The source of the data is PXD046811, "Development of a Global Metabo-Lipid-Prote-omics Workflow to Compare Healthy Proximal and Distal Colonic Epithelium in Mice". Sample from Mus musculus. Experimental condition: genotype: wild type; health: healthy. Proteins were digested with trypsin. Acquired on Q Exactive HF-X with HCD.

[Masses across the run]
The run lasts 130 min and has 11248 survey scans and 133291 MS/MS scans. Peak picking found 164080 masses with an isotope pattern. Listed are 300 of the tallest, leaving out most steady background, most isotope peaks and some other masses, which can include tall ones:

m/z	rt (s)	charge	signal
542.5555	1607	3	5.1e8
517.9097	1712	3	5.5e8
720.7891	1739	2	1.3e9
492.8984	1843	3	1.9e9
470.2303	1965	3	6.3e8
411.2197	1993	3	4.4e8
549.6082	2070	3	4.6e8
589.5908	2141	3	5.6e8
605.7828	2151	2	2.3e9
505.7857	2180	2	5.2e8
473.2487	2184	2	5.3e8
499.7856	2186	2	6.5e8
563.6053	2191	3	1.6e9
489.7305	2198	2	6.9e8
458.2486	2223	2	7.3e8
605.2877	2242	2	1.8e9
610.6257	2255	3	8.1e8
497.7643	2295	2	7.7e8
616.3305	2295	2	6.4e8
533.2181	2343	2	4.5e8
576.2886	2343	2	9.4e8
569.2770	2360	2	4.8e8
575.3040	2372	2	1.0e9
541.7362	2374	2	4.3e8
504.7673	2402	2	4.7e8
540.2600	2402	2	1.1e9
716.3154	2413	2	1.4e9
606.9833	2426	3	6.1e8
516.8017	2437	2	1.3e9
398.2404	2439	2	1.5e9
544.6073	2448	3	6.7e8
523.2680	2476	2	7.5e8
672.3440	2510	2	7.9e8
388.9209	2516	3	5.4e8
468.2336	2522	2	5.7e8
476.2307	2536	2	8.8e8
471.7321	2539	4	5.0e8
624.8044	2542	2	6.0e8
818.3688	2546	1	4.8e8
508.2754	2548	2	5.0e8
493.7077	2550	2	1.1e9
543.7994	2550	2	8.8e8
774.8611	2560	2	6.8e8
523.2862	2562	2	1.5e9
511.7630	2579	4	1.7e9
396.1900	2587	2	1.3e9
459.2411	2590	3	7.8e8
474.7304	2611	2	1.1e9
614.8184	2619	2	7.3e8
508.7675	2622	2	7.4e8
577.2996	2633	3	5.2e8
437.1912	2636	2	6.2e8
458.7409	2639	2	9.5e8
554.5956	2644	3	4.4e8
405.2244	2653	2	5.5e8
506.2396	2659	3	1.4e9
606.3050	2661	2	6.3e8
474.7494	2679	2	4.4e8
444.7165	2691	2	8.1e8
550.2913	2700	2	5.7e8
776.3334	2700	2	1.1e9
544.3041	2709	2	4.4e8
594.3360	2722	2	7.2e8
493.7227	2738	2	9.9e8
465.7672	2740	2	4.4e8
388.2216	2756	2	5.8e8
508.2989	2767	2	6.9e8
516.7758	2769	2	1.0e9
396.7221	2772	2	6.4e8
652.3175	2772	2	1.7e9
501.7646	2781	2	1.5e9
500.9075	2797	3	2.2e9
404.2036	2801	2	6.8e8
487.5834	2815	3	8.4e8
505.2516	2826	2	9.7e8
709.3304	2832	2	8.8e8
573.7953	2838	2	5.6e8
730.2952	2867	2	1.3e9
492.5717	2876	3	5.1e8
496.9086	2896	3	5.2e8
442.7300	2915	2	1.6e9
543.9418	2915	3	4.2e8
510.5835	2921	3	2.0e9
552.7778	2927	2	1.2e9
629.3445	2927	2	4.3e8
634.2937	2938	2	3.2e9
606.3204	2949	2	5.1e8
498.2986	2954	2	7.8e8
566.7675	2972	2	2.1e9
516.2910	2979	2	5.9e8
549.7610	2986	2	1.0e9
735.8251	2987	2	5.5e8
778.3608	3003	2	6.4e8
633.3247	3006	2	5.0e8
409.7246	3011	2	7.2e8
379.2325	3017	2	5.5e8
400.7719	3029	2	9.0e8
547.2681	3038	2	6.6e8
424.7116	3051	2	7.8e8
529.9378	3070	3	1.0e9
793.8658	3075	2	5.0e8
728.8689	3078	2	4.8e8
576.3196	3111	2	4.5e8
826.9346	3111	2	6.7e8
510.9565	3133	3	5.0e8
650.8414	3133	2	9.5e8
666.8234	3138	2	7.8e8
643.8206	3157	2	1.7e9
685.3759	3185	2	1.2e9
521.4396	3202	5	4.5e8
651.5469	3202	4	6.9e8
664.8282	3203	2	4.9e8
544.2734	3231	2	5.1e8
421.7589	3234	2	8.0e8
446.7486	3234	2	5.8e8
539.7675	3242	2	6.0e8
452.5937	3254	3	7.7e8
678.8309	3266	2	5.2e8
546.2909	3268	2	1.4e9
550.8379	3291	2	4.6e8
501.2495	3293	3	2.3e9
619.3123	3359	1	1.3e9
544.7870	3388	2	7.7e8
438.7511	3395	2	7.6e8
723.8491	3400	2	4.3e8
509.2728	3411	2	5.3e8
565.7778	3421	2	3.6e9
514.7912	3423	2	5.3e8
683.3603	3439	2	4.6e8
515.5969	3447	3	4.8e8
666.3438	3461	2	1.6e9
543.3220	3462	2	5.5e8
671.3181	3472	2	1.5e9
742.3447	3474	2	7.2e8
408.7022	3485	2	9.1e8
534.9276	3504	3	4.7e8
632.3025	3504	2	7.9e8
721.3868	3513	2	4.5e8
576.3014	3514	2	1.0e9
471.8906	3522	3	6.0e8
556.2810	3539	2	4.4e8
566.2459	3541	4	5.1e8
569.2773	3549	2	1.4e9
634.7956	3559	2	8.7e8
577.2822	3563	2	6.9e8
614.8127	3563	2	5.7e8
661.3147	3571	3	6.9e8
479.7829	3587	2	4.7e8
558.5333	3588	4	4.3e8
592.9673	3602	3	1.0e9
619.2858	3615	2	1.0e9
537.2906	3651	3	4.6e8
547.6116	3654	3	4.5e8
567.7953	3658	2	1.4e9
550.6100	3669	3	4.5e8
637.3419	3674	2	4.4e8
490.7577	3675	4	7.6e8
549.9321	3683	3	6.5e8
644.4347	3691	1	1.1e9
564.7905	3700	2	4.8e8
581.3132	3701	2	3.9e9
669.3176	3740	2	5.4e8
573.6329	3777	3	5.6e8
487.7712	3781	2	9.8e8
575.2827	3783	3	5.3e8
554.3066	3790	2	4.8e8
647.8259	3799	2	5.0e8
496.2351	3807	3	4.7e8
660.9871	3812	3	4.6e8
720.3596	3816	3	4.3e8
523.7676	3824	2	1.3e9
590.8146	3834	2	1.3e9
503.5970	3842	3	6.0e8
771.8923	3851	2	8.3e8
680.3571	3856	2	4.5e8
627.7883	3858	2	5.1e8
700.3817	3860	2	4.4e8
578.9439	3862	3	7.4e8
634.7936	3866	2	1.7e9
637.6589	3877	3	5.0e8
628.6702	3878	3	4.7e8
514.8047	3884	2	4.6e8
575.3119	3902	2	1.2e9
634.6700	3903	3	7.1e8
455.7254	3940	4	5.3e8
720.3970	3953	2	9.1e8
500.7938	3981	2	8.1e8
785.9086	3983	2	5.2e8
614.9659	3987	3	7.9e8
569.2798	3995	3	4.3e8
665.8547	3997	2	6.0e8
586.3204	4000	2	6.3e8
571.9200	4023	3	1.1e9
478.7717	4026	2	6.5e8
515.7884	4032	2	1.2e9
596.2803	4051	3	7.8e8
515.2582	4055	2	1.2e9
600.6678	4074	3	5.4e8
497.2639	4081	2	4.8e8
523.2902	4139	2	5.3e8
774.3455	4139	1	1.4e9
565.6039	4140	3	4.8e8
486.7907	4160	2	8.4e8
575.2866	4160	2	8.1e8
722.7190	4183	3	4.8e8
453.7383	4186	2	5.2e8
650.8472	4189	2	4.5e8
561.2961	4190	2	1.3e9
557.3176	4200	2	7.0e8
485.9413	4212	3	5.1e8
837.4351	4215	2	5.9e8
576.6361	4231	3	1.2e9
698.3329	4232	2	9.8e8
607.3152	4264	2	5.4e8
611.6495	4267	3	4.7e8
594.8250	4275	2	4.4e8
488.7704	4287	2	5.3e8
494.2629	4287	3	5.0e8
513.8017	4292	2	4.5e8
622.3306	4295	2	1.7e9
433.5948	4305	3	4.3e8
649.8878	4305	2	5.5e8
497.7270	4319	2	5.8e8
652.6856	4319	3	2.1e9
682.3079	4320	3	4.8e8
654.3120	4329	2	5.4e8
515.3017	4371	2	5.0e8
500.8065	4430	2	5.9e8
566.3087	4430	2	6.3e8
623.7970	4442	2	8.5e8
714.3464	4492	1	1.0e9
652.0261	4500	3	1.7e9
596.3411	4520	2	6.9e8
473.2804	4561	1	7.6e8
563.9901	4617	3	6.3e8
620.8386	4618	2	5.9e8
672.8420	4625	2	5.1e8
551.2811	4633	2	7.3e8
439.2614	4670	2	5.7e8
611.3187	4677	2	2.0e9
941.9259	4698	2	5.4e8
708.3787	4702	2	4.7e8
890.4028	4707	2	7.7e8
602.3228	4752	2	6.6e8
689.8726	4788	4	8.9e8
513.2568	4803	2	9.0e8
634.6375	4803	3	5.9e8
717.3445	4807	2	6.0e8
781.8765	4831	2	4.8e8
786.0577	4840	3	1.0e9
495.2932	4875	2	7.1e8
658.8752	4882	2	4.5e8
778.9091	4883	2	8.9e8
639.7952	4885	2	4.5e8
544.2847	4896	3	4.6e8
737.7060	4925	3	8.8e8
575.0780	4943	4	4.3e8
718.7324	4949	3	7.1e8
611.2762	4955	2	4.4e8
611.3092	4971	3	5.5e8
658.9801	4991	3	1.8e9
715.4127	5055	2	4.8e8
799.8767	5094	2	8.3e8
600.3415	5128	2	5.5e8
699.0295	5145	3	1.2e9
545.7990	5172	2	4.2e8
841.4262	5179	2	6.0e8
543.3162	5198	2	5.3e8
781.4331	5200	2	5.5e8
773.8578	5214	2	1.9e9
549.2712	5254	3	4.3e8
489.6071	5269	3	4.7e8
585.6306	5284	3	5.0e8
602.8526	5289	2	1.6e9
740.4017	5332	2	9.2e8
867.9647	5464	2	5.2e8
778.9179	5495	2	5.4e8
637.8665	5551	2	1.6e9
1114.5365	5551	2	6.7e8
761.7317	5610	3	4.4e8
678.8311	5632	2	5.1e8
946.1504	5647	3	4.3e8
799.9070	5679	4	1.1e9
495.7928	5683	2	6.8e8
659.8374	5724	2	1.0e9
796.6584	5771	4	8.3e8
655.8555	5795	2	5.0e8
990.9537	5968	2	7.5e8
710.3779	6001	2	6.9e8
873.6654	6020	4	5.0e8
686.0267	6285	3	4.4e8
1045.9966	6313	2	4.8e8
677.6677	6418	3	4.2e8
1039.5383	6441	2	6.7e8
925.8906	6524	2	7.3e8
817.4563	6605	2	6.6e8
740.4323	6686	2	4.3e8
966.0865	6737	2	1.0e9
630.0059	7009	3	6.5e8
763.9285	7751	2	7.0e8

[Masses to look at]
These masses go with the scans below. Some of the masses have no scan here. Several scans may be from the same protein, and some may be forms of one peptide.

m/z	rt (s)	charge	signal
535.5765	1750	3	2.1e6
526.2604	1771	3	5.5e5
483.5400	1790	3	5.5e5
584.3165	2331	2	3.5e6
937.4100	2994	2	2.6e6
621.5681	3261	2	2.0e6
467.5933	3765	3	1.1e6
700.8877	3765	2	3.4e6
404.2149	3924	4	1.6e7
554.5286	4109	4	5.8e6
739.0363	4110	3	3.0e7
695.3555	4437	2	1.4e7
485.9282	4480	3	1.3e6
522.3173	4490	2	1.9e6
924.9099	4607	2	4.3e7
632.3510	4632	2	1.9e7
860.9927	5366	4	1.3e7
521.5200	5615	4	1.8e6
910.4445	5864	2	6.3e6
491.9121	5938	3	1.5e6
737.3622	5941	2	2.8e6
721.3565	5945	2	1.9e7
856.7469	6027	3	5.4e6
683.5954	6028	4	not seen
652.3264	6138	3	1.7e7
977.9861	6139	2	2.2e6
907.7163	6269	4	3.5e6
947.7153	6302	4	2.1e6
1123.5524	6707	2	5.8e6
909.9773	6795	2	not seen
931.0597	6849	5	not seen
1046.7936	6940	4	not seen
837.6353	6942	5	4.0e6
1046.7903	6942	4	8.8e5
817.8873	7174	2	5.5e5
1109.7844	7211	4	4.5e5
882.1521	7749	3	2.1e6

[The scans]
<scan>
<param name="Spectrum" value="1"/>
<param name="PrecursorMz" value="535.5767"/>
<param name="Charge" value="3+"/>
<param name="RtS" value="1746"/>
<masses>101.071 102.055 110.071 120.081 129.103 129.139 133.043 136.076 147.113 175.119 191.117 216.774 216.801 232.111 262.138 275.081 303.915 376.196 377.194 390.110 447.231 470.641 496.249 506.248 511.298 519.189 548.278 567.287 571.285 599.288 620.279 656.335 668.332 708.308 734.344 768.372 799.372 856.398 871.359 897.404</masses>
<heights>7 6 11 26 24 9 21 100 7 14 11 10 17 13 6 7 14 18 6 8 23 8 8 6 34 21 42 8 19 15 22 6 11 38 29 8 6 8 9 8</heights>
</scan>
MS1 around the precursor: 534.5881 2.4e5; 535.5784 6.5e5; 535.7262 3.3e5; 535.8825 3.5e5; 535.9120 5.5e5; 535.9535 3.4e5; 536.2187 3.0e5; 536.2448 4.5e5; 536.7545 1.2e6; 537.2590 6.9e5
Ranked matches: {"KQEGQYYC(+57.02)TASNR": "99%"}
Source protein: Platelet endothelial cell adhesion molecule (Pecam1, Q08481)
Assigned peaks: immonium Q 101.071; immonium E 102.055; immonium C(cam) 133.043; immonium Y 136.076; y1 175.119; y3 376.196; y4 447.231; y5 548.278; b5 571.285; y6 708.308; b6 734.344; y7 871.359; b7 897.404

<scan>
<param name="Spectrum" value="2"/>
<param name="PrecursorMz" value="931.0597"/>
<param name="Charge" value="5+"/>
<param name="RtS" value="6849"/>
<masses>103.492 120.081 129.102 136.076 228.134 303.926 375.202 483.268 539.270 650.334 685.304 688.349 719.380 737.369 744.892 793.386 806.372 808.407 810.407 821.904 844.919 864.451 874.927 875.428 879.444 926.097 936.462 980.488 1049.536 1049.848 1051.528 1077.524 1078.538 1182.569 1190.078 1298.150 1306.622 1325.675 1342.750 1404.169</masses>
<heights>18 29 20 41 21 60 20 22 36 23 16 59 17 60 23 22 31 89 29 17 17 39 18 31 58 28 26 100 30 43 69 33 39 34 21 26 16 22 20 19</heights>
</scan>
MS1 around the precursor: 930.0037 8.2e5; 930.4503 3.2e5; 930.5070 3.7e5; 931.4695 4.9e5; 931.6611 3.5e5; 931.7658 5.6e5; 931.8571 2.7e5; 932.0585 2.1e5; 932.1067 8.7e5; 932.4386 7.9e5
Ranked matches: {"SKTYGNVLVLDGVIQC(+57.02)TERDEFSYQEMIANLPLC(+57.02)SHPNPR": "60%", "anything else": "40%"}
Source protein: Spermidine synthase (Srm, Q64674), if the peptide is right
Assigned peaks: immonium F 120.081; immonium Y 136.076; y4 483.268; y9^2 539.270; y12^2 688.349; y13^2 744.892; b21^3 793.386; y14^2 810.407; y15^2 874.927; y15^2 isotope 875.428; y8 980.488; y9 1077.524; b23^2 1306.622

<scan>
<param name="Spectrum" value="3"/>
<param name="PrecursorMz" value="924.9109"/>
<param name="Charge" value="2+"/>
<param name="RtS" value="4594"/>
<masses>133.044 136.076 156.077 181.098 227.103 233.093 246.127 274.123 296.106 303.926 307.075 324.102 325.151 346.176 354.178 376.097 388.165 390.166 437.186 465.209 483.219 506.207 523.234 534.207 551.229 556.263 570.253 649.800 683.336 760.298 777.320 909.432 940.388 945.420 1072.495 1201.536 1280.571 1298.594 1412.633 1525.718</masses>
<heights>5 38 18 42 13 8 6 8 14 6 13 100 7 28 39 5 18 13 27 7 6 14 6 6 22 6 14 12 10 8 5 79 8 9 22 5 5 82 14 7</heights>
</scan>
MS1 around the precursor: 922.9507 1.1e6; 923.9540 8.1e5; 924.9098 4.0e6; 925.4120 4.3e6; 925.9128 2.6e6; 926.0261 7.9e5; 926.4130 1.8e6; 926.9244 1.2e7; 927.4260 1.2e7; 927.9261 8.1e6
Ranked matches: no peptide assigned

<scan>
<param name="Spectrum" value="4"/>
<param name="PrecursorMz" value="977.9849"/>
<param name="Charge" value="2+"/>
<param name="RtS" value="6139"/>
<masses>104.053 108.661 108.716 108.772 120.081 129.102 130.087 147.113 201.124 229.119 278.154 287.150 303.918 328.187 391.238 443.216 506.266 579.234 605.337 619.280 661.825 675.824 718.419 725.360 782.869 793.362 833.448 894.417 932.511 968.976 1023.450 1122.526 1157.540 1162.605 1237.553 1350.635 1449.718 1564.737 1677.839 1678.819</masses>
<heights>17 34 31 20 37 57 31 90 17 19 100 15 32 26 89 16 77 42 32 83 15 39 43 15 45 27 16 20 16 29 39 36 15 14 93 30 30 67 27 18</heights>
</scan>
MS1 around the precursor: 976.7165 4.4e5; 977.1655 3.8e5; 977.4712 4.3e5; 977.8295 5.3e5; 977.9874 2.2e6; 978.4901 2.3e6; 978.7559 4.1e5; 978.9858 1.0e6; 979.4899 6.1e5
Ranked matches: {"FRC(+57.02)DTLTEVDLVDLMK": "99%"}
Source protein: Carbonyl reductase [NADPH] 3 (Cbr3, Q8K354)
Assigned peaks: immonium M 104.053; immonium F 120.081; y1-18 129.102; y1-17 130.087; y1 147.113; internal-EV-28 201.124; internal-EV 229.119; y2 278.154; b2-17 287.150; internal-VDL 328.187; y3 391.238; internal-DLVD 443.216; y4 506.266; b4 579.234; y5 605.337; b10^2 619.280; b11^2 675.824; y6 718.419; b12^2 725.360; b13^2 782.869; b6 793.362; y7 833.448; b7 894.417; y8 932.511; prec-18^2 968.976; b8 1023.450; b9 1122.526; y10 1162.605; b10 1237.553; b11 1350.635; b12 1449.718; b13 1564.737

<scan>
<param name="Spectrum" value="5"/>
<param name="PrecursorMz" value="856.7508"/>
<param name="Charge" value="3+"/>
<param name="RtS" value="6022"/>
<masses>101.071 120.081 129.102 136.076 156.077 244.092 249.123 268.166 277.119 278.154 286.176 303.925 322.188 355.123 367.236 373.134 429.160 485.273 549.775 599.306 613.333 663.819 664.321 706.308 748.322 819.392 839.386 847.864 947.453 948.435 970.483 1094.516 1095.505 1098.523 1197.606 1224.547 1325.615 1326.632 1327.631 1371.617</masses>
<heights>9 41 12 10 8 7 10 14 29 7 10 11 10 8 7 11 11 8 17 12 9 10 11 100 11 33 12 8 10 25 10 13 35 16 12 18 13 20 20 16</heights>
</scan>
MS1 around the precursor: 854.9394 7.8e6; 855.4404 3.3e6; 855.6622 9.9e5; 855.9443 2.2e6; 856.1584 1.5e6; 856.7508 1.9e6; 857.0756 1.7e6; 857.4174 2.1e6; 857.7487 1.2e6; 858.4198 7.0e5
Ranked matches: {"ENEIKENIQVFEFELPSEDMK": "90%"}
Source protein: Aldo-keto reductase family 1, member C19 (Akr1c19, G3X9Y6)
Assigned peaks: immonium Q 101.071; immonium F 120.081; y1-18 129.102; b2 244.092; internal-FE-28 249.123; internal-FE 277.119; y2 278.154; b3-18 355.123; b3 373.134; internal-PSED 429.160; internal-NEIK 485.273; b9^2 549.775; b10^2 599.306; y6 706.308; y7 819.392; b7-18 839.386; y8 948.435; b8 970.483; y9 1095.505; b10 1197.606; y10 1224.547; y11 1371.617

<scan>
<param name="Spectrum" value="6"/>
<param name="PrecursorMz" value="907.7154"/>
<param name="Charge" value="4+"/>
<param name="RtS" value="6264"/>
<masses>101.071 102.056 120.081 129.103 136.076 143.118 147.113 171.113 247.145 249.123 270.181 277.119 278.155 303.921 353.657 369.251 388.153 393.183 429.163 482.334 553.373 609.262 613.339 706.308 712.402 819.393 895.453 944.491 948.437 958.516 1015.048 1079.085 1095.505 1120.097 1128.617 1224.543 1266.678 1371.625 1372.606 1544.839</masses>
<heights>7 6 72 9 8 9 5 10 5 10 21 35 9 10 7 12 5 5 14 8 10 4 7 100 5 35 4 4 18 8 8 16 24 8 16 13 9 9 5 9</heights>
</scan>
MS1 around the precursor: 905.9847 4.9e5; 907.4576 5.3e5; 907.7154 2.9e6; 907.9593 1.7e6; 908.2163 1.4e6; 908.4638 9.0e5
Ranked matches: {"GIVVLAQSYKENEIKENIQVFEFELPSEDMK with an M+1 precursor": "99%"}
Source protein: Aldo-keto reductase family 1, member C19 (Akr1c19, G3X9Y6)
Assigned peaks: immonium Q 101.071; immonium E 102.056; immonium F 120.081; y1-18 129.103; immonium Y 136.076; a2 143.118; y1 147.113; b2 171.113; internal-VF 247.145; internal-FE-28 249.123; b3 270.181; internal-FE 277.119; y2 278.155; y6^2 353.657; b4 369.251; y3 393.183; internal-PSED 429.163; b5 482.334; b6 553.373; y5 609.262; y6 706.308; y7 819.393; y8 948.437; b17^2 958.516; b18^2 1015.048; b19^2 1079.085; y9 1095.505; b20-17^2 1120.097; b20^2 1128.617; y10 1224.543; b22^2 1266.678; y11 1371.625; b14 1544.839

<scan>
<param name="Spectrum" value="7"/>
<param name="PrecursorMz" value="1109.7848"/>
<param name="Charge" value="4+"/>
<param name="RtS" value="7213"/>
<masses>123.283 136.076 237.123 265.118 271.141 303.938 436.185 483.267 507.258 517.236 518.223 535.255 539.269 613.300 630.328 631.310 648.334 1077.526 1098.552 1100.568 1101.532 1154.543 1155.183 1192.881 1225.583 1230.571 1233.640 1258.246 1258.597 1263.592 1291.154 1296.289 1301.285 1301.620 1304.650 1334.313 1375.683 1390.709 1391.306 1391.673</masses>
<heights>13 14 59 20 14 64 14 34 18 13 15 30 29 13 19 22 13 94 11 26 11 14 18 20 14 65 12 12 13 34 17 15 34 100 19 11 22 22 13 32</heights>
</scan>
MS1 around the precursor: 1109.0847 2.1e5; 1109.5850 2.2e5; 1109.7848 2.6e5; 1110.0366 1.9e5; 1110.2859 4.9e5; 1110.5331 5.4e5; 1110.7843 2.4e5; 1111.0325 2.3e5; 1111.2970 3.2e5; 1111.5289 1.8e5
Ranked matches: {"TYGNVLVLDGVIQC(+57.02)TERDEFSYQEMIANLPLC(+57.02)SHPNPR": "90%"}
Source protein: Spermidine synthase (Srm, Q64674)
Assigned peaks: immonium Y 136.076; a2 237.123; b2 265.118; internal-GNV 271.141; b4 436.185; y4 483.267; a5 507.258; b5-18 517.236; b5-17 518.223; b5 535.255; y9^2 539.269; b6-18 630.328; b6-17 631.310; b6 648.334; y9 1077.526; y29^3 1154.543; y30^3 1192.881; y31^3 1230.571; y32^3 1263.592; y33^3 1301.285; y33^3 isotope 1301.620; y11 1304.650; y34^3 1334.313; y12 1375.683

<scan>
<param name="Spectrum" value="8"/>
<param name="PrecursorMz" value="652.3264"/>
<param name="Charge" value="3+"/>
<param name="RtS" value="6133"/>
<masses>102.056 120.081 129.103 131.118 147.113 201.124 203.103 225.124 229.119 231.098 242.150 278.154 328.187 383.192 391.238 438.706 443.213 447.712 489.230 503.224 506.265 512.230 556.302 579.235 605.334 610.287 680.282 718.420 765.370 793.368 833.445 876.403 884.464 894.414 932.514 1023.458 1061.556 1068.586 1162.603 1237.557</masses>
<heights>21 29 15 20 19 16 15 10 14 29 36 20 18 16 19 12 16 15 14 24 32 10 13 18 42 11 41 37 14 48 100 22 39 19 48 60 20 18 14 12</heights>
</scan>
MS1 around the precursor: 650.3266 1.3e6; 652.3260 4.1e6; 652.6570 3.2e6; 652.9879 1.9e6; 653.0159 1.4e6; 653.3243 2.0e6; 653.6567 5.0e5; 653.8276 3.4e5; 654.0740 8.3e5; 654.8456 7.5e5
Same neutral mass as scan 4, at another charge and at about the same time. Shared peaks include scan 4's y2, y3, y4, y5, y6, y7, y8 and y10.
Ranked matches: {"FRC(+57.02)DTLTEVDLVDLMK": "99%"}
Source protein: Carbonyl reductase [NADPH] 3 (Cbr3, Q8K354)
Assigned peaks: immonium E 102.056; immonium F 120.081; y1-18 129.103; y1 147.113; internal-EV-28 201.124; internal-TE-28 203.103; internal-EV 229.119; internal-TE 231.098; y2 278.154; internal-VDL 328.187; y3 391.238; b7-18^2 438.706; internal-DLVD 443.213; b7^2 447.712; b8-18^2 503.224; y4 506.265; b8^2 512.230; b4 579.235; y5 605.334; b5 680.282; y6 718.420; a6 765.370; b6 793.368; y7 833.445; b7-18 876.403; b7 894.414; y8 932.514; b8 1023.458; y9 1061.556; y10 1162.603; b10 1237.557

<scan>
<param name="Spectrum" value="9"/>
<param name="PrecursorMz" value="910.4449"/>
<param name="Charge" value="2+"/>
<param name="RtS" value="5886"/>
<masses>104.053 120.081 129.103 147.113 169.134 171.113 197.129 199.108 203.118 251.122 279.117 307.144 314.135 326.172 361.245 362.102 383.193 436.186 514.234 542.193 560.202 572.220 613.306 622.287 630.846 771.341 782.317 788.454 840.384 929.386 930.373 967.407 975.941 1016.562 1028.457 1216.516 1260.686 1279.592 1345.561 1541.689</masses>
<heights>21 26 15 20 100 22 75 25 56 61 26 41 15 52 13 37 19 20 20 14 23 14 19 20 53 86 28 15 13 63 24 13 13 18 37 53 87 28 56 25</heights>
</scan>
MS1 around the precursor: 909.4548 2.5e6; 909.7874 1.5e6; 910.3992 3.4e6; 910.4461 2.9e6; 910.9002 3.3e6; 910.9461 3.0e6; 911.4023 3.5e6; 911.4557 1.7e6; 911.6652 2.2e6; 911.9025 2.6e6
Ranked matches: {"MDDPTPFDIQAEVTLK": "90%"}
Source protein: Carbonyl reductase [NADPH] 3 (Cbr3, Q8K354)
Assigned peaks: immonium M 104.053; immonium F 120.081; y1-18 129.103; y1 147.113; internal-DPT 314.135; y3 361.245; b3 362.102; b5-18 542.193; b5 560.202; y11^2 630.846; y7 788.454; y9 1016.562; y11 1260.686

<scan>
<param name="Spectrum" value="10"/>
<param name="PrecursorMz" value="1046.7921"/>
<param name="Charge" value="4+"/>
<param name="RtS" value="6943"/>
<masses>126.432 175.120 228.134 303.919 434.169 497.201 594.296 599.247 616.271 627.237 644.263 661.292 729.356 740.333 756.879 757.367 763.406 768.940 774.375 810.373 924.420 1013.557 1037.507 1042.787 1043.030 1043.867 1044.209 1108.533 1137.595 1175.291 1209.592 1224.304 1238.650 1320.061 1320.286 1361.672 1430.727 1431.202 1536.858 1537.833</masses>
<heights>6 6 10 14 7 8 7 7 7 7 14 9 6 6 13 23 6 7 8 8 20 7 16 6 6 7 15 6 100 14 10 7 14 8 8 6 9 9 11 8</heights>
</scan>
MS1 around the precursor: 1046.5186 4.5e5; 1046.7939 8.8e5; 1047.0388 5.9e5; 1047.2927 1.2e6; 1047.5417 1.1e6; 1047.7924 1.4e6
Ranked matches: {"LNDGNFIPALGFGTYKPEEVNENKPLEAIHLALEAGFR": "90%"}
Source protein: Aldo-keto reductase family 1, member C19 (Akr1c19, G3X9Y6)
Assigned peaks: y1 175.120; b2 228.134; internal-DGNF 434.169; b5-17 497.201; b6-17 644.263; b6 661.292; y7 763.406; y14^2 768.940; b7 774.375; y9 1013.557; y28^3 1043.867; y28^3 isotope 1044.209; y31^3 1137.595; y32^3 1175.291; y33^3 1224.304; y22^2 1238.650; y14 1536.858

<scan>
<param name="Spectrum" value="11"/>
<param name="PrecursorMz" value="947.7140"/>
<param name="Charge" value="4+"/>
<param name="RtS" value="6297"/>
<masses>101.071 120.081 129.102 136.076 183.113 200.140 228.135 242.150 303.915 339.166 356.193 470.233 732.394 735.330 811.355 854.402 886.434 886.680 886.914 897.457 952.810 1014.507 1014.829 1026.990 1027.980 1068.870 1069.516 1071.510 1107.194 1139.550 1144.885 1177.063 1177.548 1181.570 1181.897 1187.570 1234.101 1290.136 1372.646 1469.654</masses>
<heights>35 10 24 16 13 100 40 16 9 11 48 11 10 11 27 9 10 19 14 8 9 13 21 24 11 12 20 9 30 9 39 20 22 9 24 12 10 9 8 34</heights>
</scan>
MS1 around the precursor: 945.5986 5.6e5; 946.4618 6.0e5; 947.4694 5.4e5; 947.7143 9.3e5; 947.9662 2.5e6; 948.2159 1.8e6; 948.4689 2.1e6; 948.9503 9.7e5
Ranked matches: {"NLQLDYADLYLIHYPVQMKPGEDLFPEDEHGK": "90%"}
Source protein: Aldo-keto reductase family 1, member C19 (Akr1c19, G3X9Y6)
Assigned peaks: immonium Q 101.071; immonium F 120.081; y1-18 129.102; immonium Y 136.076; a2 200.140; b2 228.135; internal-LQ 242.150; b3-17 339.166; b3 356.193; y4 470.233; y13^2 735.330; y7 811.355; y18^2 1026.990; y9 1071.510; y28^3 1107.194; y29^3 1144.885; y30^3 1187.570; y22^2 1290.136; y13 1469.654

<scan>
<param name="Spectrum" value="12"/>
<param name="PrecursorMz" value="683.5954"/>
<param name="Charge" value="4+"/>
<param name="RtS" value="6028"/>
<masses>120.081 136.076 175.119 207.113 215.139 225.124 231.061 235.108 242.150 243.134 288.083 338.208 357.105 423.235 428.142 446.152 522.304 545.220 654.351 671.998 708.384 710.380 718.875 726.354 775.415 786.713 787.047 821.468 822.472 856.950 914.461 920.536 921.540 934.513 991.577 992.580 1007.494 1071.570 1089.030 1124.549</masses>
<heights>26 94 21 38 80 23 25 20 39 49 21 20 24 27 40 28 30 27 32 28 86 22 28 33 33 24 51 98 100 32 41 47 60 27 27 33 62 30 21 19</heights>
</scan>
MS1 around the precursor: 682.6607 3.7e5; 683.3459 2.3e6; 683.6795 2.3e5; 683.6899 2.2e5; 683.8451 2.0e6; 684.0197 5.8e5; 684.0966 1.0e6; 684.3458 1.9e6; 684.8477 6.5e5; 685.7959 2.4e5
Ranked matches: {"ELLQAYGEDYIEHVHGQFLNSLR": "99%"}
Source protein: 11-beta-hydroxysteroid dehydrogenase type 2 (Hsd11b2, P51661)
Assigned peaks: immonium F 120.081; immonium Y 136.076; y1 175.119; internal-AY-28 207.113; a2 215.139; b2-18 225.124; internal-AY 235.108; internal-LQ 242.150; b2 243.134; b3-18 338.208; y11^2 654.351; y17^3 671.998; y12^2 718.875; y18^3 726.354; y13^2 775.415; y14^2 856.950; y15^2 914.461; y8 934.513; y17^2 1007.494; y9 1071.570; y18^2 1089.030; y19^2 1124.549
Likely also present: DDGSAVIWVTFR, charge 2, m/z 683.35; its peaks: b2 231.061; b3 288.083; y3 423.235; b5 446.152; y4 522.304; b6 545.220; y5 708.384; y6 821.468; y7 920.536; y8 991.577

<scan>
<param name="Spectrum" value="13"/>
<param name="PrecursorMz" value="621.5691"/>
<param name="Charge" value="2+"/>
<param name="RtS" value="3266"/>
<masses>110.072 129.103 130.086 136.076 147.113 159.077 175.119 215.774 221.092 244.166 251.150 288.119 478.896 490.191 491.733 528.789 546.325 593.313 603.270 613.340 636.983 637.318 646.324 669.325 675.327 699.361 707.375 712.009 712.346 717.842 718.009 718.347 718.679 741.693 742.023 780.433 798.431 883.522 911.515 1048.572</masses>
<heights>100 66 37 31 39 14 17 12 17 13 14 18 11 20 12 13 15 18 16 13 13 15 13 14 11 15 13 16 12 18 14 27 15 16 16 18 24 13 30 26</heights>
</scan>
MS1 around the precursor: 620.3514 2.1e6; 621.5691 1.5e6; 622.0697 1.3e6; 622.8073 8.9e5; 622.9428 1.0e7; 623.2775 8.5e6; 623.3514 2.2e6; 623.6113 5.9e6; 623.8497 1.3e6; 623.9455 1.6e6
Ranked matches: no confident match

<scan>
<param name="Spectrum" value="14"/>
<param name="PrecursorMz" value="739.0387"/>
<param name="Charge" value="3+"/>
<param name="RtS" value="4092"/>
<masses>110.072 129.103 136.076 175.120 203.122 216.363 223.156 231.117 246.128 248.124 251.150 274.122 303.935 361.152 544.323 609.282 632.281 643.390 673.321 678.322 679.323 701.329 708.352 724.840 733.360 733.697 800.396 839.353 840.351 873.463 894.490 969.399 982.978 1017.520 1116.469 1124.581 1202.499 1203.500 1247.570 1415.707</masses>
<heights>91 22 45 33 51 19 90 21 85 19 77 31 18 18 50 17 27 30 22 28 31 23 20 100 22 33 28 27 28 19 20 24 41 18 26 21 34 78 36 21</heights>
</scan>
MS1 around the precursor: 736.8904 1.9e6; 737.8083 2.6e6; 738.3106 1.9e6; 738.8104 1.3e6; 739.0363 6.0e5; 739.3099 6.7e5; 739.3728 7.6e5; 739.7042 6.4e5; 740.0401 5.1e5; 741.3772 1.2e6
Ranked matches: {"HIDTAYVYQTENHVGQAIR": "90%"}
Source protein: Aldo-keto reductase family 1, member C19 (Akr1c19, G3X9Y6)
Assigned peaks: immonium H 110.072; immonium Y 136.076; y1 175.120; a2 223.156; b2 251.150; y5 544.323; y6 643.390; b6 701.329; y12^2 708.352; prec-17^3 733.360; prec-17^3 isotope 733.697; b7 800.396; y8 894.490; y17^2 982.978; y10 1124.581; y12 1415.707

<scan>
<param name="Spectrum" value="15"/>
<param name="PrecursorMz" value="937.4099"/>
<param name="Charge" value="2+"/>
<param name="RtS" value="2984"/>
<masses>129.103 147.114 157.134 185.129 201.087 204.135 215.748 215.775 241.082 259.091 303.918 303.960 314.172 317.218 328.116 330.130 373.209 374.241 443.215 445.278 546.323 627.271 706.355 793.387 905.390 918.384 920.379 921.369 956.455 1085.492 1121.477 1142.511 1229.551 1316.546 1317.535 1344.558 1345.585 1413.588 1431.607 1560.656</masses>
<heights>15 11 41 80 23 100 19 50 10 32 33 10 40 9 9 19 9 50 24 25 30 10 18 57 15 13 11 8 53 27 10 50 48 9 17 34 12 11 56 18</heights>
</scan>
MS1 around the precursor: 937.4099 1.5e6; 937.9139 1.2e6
Ranked matches: {"IAEESDSGEYSC(+57.02)TAGIGK": "99%"}
Source protein: Platelet endothelial cell adhesion molecule (Pecam1, Q08481)
Assigned peaks: y1-18 129.103; y1 147.114; a2 157.134; b2 185.129; internal-AE 201.087; y2 204.135; internal-EE-18 241.082; internal-EE 259.091; b3 314.172; y3 317.218; internal-AEE 330.130; y4 374.241; b4 443.215; y5 445.278; y6 546.323; b6-18 627.271; y7 706.355; y8 793.387; b9 918.384; y9 956.455; y10 1085.492; y11 1142.511; y12 1229.551; y13 1344.558; y14-18 1413.588; y14 1431.607; y15 1560.656

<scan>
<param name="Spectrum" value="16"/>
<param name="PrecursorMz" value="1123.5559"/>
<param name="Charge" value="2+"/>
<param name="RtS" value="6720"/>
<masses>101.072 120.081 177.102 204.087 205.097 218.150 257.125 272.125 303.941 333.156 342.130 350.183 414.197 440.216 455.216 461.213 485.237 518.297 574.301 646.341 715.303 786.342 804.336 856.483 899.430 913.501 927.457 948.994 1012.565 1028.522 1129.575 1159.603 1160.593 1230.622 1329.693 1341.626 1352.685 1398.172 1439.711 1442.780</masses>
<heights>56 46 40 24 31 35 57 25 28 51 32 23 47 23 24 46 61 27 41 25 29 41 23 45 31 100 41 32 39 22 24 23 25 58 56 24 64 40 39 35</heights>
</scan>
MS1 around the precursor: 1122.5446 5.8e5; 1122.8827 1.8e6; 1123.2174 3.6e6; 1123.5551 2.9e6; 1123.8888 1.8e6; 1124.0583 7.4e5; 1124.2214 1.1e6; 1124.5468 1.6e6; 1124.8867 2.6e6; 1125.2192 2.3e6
Ranked matches: {"DFSPEDIIVTTFNNHIEVR": "90%"}
Source protein: Heat shock protein beta-7 (Hspb7, P35385)
Assigned peaks: immonium F 120.081; internal-PED 342.130; internal-PEDI 455.216; b7-18 786.342; b7 804.336; y16^2 948.994; y8 1028.522; y9 1129.575; y10 1230.622; y11 1329.693; y12 1442.780

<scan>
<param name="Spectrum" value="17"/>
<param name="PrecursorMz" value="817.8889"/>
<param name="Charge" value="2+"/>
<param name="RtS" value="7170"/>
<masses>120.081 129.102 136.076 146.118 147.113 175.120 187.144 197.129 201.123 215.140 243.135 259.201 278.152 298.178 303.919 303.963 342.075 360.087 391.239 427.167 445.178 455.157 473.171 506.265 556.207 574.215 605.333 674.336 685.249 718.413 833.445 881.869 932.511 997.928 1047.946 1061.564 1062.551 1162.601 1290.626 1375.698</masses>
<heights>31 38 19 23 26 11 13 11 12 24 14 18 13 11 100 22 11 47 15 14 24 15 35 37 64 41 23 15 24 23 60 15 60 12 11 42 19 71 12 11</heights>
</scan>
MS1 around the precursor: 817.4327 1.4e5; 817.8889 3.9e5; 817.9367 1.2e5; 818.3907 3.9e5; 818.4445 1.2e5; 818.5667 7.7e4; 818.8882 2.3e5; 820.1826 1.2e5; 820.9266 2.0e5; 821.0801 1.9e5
Compared with scan 4, this peptide measures about 320.19 Da lighter. Recurring here: scan 4's y2, y3, y4, y5, y6, y7, y8 and y10. Moved by the same mass: scan 4's b6 to 473.171 (b4 here), b7 to 574.215 (b5 here).
Ranked matches: {"C(+39.99)DTLTEVDLVDLMK": "70%", "anything else": "30%"}
Source protein: Carbonyl reductase [NADPH] 3 (Cbr3, Q8K354), if the peptide is right
Assigned peaks: y1-18 129.102; y1 147.113; internal-TL-28 187.144; internal-TL-18 197.129; internal-TL 215.140; y2 278.152; b3-18 342.075; b3 360.087; y3 391.239; a4 445.178; b4-18 455.157; b4 473.171; y4 506.265; b5-18 556.207; b5 574.215; y5 605.333; b6-18 685.249; y6 718.413; y7 833.445; y8 932.511; y9 1061.564; y10 1162.601

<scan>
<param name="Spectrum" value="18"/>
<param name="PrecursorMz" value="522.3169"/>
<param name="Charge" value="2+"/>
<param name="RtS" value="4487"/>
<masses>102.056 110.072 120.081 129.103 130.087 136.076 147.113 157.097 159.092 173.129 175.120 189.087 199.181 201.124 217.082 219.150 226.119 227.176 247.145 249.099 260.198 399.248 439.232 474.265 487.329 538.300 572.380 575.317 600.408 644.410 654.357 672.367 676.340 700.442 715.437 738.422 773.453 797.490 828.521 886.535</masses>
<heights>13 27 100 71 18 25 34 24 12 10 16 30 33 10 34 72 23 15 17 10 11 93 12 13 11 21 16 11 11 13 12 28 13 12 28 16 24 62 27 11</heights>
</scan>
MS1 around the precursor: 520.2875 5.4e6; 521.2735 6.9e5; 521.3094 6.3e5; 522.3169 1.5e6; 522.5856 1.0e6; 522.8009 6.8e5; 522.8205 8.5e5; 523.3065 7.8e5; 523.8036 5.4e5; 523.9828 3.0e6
Ranked matches: {"VFPQVNVIK": "99%"}
Source protein: Alpha-N-acetylglucosaminidase (Naglu, O88325)
Assigned peaks: immonium F 120.081; y1-18 129.103; y1-17 130.087; y1 147.113; a2 219.150; internal-PQ 226.119; b2 247.145; y2 260.198; y7^2 399.248; internal-PQVN 439.232; internal-PQVNV 538.300; y5 572.380; y6 700.442; y7 797.490

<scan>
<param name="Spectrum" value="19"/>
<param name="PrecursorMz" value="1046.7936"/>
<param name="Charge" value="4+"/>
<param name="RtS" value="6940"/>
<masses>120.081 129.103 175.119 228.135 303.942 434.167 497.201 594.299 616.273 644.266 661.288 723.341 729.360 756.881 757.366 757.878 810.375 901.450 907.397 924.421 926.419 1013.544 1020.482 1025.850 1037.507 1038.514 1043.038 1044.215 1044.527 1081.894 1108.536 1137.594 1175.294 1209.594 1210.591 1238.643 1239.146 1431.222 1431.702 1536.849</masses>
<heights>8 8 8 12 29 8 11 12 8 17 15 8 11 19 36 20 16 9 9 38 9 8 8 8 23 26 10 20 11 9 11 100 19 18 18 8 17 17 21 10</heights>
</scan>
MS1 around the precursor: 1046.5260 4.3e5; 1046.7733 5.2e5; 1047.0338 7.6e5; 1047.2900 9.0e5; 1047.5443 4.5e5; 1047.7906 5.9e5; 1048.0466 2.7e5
The same precursor as scan 10 and at about the same time. The peaks in common include that scan's b2, b6, y1, y9, y14, y22^2, y31^3 and y32^3.
Ranked matches: {"LNDGNFIPALGFGTYKPEEVNENKPLEAIHLALEAGFR": "60%", "anything else": "40%"}
Source protein: Aldo-keto reductase family 1, member C19 (Akr1c19, G3X9Y6), if the peptide is right
Assigned peaks: immonium F 120.081; y1 175.119; b2 228.135; internal-DGNF 434.167; b5-17 497.201; b6-17 644.266; b6 661.288; b7-17 757.366; y9 1013.544; b10-17 1038.514; y31^3 1137.594; y32^3 1175.294; y22^2 1238.643; y22^2 isotope 1239.146; y14 1536.849

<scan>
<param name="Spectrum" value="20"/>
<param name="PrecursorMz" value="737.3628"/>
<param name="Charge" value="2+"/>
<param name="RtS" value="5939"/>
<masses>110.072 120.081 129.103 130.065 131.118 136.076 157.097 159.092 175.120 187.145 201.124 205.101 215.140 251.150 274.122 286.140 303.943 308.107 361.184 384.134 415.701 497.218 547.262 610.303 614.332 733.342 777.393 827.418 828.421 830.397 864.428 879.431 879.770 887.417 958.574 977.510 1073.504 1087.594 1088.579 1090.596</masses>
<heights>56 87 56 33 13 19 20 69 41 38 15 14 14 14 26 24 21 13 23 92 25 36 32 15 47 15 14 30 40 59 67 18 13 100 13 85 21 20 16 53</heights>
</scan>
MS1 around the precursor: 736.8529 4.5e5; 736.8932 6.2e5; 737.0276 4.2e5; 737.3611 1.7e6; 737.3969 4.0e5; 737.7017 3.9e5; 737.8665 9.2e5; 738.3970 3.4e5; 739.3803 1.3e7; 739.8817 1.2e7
Ranked matches: {"DMHLLSC(+57.02)LESLR": "99%"}
Source protein: Protein diaphanous homolog 1 (Diaph1, O08808)
Assigned peaks: immonium H 110.072; y1 175.120; b3 384.134; b4 497.218; b5 610.303; y10^2 614.332; y6 777.393; y7 864.428; y8 977.510; y9 1090.596

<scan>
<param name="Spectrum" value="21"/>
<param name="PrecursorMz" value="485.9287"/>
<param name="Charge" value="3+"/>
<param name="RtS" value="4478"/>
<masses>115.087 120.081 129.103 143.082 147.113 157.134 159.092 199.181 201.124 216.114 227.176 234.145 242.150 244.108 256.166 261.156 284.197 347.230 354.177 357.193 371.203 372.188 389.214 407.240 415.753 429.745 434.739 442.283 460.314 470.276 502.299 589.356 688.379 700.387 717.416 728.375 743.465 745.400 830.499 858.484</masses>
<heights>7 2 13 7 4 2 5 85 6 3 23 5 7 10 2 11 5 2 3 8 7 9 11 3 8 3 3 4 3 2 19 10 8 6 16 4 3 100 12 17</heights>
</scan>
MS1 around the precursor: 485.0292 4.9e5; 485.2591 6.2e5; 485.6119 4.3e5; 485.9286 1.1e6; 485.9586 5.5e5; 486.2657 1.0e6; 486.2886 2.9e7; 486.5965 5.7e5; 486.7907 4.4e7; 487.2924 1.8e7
Ranked matches: {"KFLPGMAVGFSSSK": "60%", "INGSTEKEHLLSK": "15%", "anything else": "25%"}
The evidence is split between these peptides.
Source protein: Spermidine synthase (Srm, Q64674), if the peptide is right
Assigned peaks under the best match: immonium F 120.081; y1-18 129.103; y1 147.113; y2 234.145; a7 717.416; b7-17 728.375; b7 745.400
Likely also present: LLGWIQNK, charge 2, m/z 486.29; its peaks: b2 227.176; y2 261.156; b3 284.197; y3 389.214; b4 470.276; y4 502.299; y5 688.379; y7 858.484

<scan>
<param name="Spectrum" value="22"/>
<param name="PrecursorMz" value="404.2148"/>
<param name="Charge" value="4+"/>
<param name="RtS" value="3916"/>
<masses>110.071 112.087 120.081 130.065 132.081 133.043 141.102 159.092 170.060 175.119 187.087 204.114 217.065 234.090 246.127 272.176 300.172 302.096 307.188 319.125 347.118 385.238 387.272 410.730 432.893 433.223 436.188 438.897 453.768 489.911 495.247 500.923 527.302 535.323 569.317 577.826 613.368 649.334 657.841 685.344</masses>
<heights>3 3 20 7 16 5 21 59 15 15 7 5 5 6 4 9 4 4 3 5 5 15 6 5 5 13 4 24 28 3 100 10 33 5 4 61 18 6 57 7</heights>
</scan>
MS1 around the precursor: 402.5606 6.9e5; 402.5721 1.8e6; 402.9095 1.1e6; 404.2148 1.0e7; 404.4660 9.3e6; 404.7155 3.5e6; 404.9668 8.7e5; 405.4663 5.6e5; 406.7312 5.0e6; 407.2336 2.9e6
Ranked matches: {"LWC(+57.02)TFHRPELVR": "99%"}
Source protein: Aldo-keto reductase family 1, member C19 (Akr1c19, G3X9Y6)
Assigned peaks: immonium H 110.071; immonium R-17 112.087; immonium F 120.081; immonium C(cam) 133.043; immonium W 159.092; y1 175.119; a2 272.176; b2 300.172; y5^2 307.188; internal-WC(+57.02)-28 319.125; internal-WC(+57.02) 347.118; y6^2 385.238; y3 387.272; y10^3 438.897; y7^2 453.768; y11^3 500.923; y8^2 527.302; y9-17^2 569.317; y9^2 577.826; y5 613.368; y10-17^2 649.334; y10^2 657.841

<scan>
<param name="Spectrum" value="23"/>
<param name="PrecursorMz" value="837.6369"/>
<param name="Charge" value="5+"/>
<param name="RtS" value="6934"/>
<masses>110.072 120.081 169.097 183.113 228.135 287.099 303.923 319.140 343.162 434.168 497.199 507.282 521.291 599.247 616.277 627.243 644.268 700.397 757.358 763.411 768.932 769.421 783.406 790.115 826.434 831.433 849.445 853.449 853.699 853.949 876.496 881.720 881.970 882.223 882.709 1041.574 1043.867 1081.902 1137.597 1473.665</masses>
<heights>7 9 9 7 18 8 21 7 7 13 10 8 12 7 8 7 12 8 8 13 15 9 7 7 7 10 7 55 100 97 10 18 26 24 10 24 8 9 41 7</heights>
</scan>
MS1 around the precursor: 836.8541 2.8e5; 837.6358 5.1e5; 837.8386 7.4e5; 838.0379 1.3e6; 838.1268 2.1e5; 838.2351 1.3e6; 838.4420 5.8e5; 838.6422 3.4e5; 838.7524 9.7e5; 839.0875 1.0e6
The same neutral mass as scan 10, at another charge and at about the same time. Shared peaks include scan 10's b2, y7, y14^2, y28^3 and y31^3.
Ranked matches: {"LNDGNFIPALGFGTYKPEEVNENKPLEAIHLALEAGFR": "60%", "anything else": "40%"}
Source protein: Aldo-keto reductase family 1, member C19 (Akr1c19, G3X9Y6), if the peptide is right
Assigned peaks: immonium H 110.072; immonium F 120.081; b2 228.135; internal-NDG 287.099; internal-GNF 319.140; b3 343.162; internal-DGNF 434.168; b5-17 497.199; y9^2 507.282; b6-17 644.268; b7-17 757.358; y7 763.411; y14^2 768.932; y8 876.496; y28^3 1043.867; y31^3 1137.597

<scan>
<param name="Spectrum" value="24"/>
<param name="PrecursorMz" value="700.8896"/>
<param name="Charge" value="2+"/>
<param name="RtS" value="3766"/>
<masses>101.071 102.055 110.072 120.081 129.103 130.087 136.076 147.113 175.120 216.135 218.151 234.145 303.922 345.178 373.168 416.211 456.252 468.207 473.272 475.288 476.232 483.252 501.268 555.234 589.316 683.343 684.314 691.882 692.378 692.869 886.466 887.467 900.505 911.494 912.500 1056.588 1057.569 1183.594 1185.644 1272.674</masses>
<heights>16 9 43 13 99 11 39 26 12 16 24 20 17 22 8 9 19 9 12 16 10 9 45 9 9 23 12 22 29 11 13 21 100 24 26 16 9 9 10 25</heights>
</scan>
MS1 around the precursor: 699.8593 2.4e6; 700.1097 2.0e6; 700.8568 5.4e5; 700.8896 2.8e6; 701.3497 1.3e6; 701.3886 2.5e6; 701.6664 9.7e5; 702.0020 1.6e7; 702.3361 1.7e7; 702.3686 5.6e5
Ranked matches: {"KSEGVPTILEEAK": "99%"}
Source protein: Protein diaphanous homolog 1 (Diaph1, O08808)
Assigned peaks: immonium E 102.055; y1-18 129.103; y1-17 130.087; y1 147.113; b2 216.135; y2 218.151; b3 345.178; a5 473.272; y4 476.232; b5-18 483.252; b5 501.268; y5 589.316; prec-18^2 691.882; prec-17^2 692.378; y8 900.505; y10 1056.588; y11 1185.644; y12 1272.674

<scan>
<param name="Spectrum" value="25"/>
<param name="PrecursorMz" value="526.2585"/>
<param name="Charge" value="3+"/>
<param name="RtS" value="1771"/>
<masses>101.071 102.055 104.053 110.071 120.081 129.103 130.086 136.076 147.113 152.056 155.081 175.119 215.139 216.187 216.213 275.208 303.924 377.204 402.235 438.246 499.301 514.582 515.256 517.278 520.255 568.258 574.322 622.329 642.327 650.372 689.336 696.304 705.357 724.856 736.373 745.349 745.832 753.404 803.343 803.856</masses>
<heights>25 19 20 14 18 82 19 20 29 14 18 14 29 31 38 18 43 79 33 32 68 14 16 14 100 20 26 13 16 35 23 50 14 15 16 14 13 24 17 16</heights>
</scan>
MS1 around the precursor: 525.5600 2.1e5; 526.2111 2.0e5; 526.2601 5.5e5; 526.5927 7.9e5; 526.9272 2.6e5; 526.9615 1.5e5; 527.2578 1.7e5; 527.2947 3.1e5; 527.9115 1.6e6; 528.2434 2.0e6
Ranked matches: {"QAVRPSNQQNC(+57.02)FK": "99%"}
Source protein: Thrombospondin type-1 domain-containing protein 7A (Thsd7a, Q69ZU6)
Assigned peaks: a1 101.071; immonium F 120.081; y1-18 129.103; y1-17 130.086; y1 147.113; b7^2 377.204; b4-17 438.246; prec-18^3 520.255; y4 568.258; b6-17 622.329; y11^2 689.336; y5 696.304; y12^2 724.856; b7-17 736.373; b7 753.404

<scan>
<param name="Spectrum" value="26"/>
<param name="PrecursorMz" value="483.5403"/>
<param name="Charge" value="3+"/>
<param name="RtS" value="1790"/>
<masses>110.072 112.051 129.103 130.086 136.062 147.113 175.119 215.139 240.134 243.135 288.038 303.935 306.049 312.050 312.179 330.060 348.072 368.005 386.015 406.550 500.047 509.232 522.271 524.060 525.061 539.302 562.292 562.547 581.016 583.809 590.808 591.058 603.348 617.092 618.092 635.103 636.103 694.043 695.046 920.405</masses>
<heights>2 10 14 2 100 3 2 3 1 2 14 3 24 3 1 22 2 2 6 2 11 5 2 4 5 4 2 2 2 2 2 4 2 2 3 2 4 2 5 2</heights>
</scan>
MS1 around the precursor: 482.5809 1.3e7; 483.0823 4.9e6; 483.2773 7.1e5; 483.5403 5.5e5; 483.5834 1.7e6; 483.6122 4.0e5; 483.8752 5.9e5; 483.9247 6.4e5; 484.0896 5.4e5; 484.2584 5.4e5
Ranked matches: {"AC(+57.02)EAPPTC(+57.02)HSYR": "90%"}
Source protein: Thrombospondin type-1 domain-containing protein 7A (Thsd7a, Q69ZU6)
Assigned peaks: immonium H 110.072; y1 175.119; y8^2 509.232; y7 920.405

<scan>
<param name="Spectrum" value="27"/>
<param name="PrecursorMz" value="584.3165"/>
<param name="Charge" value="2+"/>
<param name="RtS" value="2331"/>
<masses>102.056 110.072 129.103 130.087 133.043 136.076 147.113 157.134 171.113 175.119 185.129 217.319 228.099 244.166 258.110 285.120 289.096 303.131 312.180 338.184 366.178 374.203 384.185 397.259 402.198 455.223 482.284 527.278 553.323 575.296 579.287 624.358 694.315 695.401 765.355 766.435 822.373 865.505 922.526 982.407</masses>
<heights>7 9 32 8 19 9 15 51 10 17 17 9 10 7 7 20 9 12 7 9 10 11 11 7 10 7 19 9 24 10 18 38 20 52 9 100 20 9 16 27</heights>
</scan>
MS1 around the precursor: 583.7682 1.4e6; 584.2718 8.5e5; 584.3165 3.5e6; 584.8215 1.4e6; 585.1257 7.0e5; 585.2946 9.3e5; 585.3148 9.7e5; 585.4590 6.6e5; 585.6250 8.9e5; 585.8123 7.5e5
Ranked matches: {"GSTGVAAAAGLHR": "99%"}
Source protein: Alpha-N-acetylglucosaminidase (Naglu, O88325)
Assigned peaks: immonium H 110.072; internal-VA 171.113; y1 175.119; b3-18 228.099; b4-18 285.120; b4 303.131; y2 312.180; a5 374.203; b5-18 384.185; b5 402.198; b6-18 455.223; y4 482.284; y5 553.323; y6 624.358; y7 695.401; y8 766.435; y9 865.505; y10 922.526

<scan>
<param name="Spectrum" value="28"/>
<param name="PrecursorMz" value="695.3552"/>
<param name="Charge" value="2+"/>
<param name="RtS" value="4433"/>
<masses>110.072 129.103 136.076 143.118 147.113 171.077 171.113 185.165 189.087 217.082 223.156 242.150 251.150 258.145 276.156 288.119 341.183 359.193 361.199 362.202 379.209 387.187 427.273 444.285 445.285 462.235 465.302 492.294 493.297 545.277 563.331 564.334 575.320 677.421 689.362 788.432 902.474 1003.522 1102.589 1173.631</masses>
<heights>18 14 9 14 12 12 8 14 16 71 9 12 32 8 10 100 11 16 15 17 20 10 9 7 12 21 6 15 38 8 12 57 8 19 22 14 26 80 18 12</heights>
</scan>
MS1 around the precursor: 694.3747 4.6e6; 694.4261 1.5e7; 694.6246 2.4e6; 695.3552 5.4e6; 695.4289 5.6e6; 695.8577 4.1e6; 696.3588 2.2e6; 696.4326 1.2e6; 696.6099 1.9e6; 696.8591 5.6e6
Ranked matches: {"TDAVTNVNLWEK": "99%"}
Source protein: 11-beta-hydroxysteroid dehydrogenase type 2 (Hsd11b2, P51661)
Assigned peaks: y1-18 129.103; internal-AV-28 143.118; y1 147.113; internal-AV 171.113; a2 189.087; b2 217.082; y2-18 258.145; y2 276.156; b3 288.119; a4 359.193; b4 387.187; y3 462.235; y4 575.320; y5 689.362; y6 788.432; y7 902.474; y8 1003.522; y9 1102.589; y10 1173.631

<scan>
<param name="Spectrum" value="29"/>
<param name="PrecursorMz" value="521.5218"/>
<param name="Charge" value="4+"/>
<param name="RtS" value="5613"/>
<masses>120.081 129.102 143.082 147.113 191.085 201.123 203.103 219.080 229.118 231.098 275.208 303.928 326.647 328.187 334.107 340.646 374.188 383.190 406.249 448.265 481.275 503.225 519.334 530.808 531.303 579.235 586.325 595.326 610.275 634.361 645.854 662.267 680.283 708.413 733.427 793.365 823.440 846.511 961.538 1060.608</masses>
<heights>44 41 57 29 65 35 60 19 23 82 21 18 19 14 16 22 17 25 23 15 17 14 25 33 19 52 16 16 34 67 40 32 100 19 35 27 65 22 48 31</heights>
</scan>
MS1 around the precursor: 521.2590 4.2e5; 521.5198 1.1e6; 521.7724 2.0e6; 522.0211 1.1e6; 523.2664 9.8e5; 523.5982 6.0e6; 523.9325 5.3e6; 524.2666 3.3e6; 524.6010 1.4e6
Compared with scan 8, the neutral mass is about 128.10 Da heavier. Recurring here: that scan's b4, b5, b6 and y1. Shifted by that mass: that scan's y2 to 406.249 (y3 here), y3 to 519.334 (y4 here), y4 to 634.361 (y5 here), y5 to 733.427 (y6 here), y6 to 846.511 (y7 here).
Ranked matches: {"FRC(+57.02)DTLTEVDLVDLMKK": "99%"}
Source protein: Carbonyl reductase [NADPH] 3 (Cbr3, Q8K354)
Assigned peaks: immonium F 120.081; y1-18 129.102; y1 147.113; internal-EV-28 201.123; internal-TE-28 203.103; internal-EV 229.118; internal-TE 231.098; y2 275.208; internal-VDL 328.187; b5^2 340.646; y3 406.249; y8^2 481.275; b8-18^2 503.225; y4 519.334; y9^2 530.808; b4 579.235; y10-18^2 586.325; y10^2 595.326; b10-18^2 610.275; y5 634.361; y11^2 645.854; b5-18 662.267; b5 680.283; y6 733.427; b6 793.365; y7 846.511; y8 961.538; y9 1060.608

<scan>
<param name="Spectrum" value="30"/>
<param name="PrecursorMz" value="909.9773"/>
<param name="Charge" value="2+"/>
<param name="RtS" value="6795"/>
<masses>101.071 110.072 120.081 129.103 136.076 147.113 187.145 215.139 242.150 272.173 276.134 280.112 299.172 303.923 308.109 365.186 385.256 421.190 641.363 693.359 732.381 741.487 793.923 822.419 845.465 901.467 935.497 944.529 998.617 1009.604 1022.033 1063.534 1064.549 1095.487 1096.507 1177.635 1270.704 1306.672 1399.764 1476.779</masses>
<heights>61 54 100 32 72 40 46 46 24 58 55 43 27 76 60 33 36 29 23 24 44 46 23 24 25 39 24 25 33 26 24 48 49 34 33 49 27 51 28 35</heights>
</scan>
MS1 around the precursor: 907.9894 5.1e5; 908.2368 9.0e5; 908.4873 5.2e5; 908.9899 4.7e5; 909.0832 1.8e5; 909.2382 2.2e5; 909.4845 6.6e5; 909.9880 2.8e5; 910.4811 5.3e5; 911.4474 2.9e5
Ranked matches: {"C(+57.02)FLQNFFINHLLPR": "90%"}
Source protein: 11-beta-hydroxysteroid dehydrogenase type 2 (Hsd11b2, P51661)
Assigned peaks: immonium Q 101.071; immonium H 110.072; immonium F 120.081; y2 272.173; a2 280.112; b2 308.109; y3 385.256; b3 421.190; prec-17^2 901.467; y8 1009.604; y10 1270.704

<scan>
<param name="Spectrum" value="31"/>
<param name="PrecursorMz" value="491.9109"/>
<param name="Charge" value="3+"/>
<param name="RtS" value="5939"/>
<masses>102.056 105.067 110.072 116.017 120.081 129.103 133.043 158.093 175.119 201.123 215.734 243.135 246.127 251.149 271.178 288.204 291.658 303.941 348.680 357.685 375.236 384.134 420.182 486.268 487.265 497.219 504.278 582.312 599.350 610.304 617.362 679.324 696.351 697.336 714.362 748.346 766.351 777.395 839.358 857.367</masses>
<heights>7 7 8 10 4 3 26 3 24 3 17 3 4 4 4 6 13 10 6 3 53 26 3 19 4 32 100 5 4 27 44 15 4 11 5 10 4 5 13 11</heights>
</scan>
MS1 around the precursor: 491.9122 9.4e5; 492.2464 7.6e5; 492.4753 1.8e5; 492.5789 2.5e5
Same neutral mass as scan 20, at another charge and at about the same time. Recurring here: that scan's b3, b4, b5, y1 and y6.
Ranked matches: {"DMHLLSC(+57.02)LESLR": "99%"}
Source protein: Protein diaphanous homolog 1 (Diaph1, O08808)
Assigned peaks: immonium E 102.056; immonium H 110.072; immonium C(cam) 133.043; y1-17 158.093; y1 175.119; internal-LS 201.123; internal-LE 243.135; internal-HL 251.149; y2-17 271.178; y2 288.204; y3 375.236; b3 384.134; b7-18^2 420.182; y4-18 486.268; b4 497.219; y4 504.278; a5 582.312; y5-18 599.350; b5 610.304; y5 617.362; b6-18 679.324; b6 697.336; y6 777.395; b7-18 839.358; b7 857.367

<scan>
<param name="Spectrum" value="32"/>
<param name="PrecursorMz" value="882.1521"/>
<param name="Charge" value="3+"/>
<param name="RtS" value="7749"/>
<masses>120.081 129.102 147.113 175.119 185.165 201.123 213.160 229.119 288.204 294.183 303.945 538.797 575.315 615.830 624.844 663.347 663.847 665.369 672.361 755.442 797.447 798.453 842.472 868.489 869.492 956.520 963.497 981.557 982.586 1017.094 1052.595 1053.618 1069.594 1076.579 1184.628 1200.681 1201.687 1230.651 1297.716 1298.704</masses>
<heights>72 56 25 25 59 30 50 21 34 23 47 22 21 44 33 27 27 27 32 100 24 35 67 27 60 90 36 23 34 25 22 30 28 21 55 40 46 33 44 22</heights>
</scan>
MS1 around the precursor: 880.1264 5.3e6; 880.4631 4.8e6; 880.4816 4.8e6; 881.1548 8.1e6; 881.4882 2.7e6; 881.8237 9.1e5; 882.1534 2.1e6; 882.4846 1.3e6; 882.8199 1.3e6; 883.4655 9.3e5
Ranked matches: {"KLDAMGFTVLATVLDLNSPGALELR": "90%"}
Source protein: 11-beta-hydroxysteroid dehydrogenase type 2 (Hsd11b2, P51661)
Assigned peaks: immonium F 120.081; y1 175.119; internal-VL-28 185.165; internal-TV 201.123; internal-VL 213.160; internal-LD 229.119; y2 288.204; b10^2 538.797; b12-18^2 615.830; b12^2 624.844; b13-18^2 665.369; y7 755.442; y8 842.472; y9 956.520; b9 963.497; y10 1069.594; b10 1076.579; y11 1184.628; b12-18 1230.651; y12 1297.716

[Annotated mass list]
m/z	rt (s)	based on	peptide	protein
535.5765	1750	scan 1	KQEGQYYC(+57.02)TASNR	Pecam1
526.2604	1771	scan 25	QAVRPSNQQNC(+57.02)FK	Thsd7a
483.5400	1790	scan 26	AC(+57.02)EAPPTC(+57.02)HSYR	Thsd7a
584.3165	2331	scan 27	GSTGVAAAAGLHR	Naglu
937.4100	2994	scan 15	IAEESDSGEYSC(+57.02)TAGIGK	Pecam1
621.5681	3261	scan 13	unlabelled	-
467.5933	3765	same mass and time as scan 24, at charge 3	KSEGVPTILEEAK	Diaph1
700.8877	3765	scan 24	KSEGVPTILEEAK	Diaph1
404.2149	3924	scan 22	LWC(+57.02)TFHRPELVR	Akr1c19
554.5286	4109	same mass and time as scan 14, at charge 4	HIDTAYVYQTENHVGQAIR	Akr1c19
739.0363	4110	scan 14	HIDTAYVYQTENHVGQAIR	Akr1c19
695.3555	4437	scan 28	TDAVTNVNLWEK	Hsd11b2
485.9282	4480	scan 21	KFLPGMAVGFSSSK (uncertain)	Srm, if the peptide is right
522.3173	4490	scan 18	VFPQVNVIK	Naglu
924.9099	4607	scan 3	unlabelled	-
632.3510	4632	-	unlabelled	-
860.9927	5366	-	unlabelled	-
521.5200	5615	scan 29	FRC(+57.02)DTLTEVDLVDLMKK	Cbr3
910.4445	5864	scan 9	MDDPTPFDIQAEVTLK	Cbr3
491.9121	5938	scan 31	DMHLLSC(+57.02)LESLR	Diaph1
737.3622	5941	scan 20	DMHLLSC(+57.02)LESLR	Diaph1
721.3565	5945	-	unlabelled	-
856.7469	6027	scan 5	ENEIKENIQVFEFELPSEDMK	Akr1c19
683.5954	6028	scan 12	ELLQAYGEDYIEHVHGQFLNSLR	Hsd11b2
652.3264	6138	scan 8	FRC(+57.02)DTLTEVDLVDLMK	Cbr3
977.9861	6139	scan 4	FRC(+57.02)DTLTEVDLVDLMK	Cbr3
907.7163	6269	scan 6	GIVVLAQSYKENEIKENIQVFEFELPSEDMK with an M+1 precursor	Akr1c19
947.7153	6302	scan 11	NLQLDYADLYLIHYPVQMKPGEDLFPEDEHGK	Akr1c19
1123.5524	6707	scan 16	DFSPEDIIVTTFNNHIEVR	Hspb7
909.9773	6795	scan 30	C(+57.02)FLQNFFINHLLPR	Hsd11b2
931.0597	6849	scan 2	SKTYGNVLVLDGVIQC(+57.02)TERDEFSYQEMIANLPLC(+57.02)SHPNPR (uncertain)	Srm, if the peptide is right
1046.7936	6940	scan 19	LNDGNFIPALGFGTYKPEEVNENKPLEAIHLALEAGFR (uncertain)	Akr1c19, if the peptide is right
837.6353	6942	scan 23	LNDGNFIPALGFGTYKPEEVNENKPLEAIHLALEAGFR (uncertain)	Akr1c19, if the peptide is right
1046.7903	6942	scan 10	LNDGNFIPALGFGTYKPEEVNENKPLEAIHLALEAGFR	Akr1c19
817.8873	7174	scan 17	C(+39.99)DTLTEVDLVDLMK (uncertain)	Cbr3, if the peptide is right
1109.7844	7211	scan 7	TYGNVLVLDGVIQC(+57.02)TERDEFSYQEMIANLPLC(+57.02)SHPNPR	Srm
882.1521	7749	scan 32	KLDAMGFTVLATVLDLNSPGALELR	Hsd11b2

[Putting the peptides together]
- Scans 1 and 15: 2 peptides of Platelet endothelial cell adhesion molecule (Pecam1, Q08481). These scans cover residues 364-381 and 554-566 of its 727 residues.
- Scans 4, 8, 9 and 29: 3 peptides of Carbonyl reductase [NADPH] 3 (Cbr3, Q8K354). These scans cover residues 97-112 and 158-174 of its 277 residues. Scan 17 may belong here too.
- Scans 5, 6, 10, 11, 14 and 22: 6 peptides of Aldo-keto reductase family 1, member C19 (Akr1c19, G3X9Y6). These scans cover residues 10-66, 85-96, 105-136 and 264-294 of its 323 residues. Scans 19 and 23 may belong here too.
- Scans 12, 28, 30 and 32: 4 peptides of 11-beta-hydroxysteroid dehydrogenase type 2 (Hsd11b2, P51661). These scans cover residues 101-125, 267-278, 290-312 and 361-374 of its 386 residues.
- Scans 18 and 27: 2 peptides of Alpha-N-acetylglucosaminidase (Naglu, O88325). These scans cover residues 77-89 and 254-262 of its 739 residues.
- Scans 20, 24 and 31: 2 peptides of Protein diaphanous homolog 1 (Diaph1, O08808). These scans cover residues 149-160 and 1236-1248 of its 1255 residues.
- Scans 25 and 26: 2 peptides of Thrombospondin type-1 domain-containing protein 7A (Thsd7a, Q69ZU6). These scans cover residues 90-102 and 812-823 of its 1645 residues.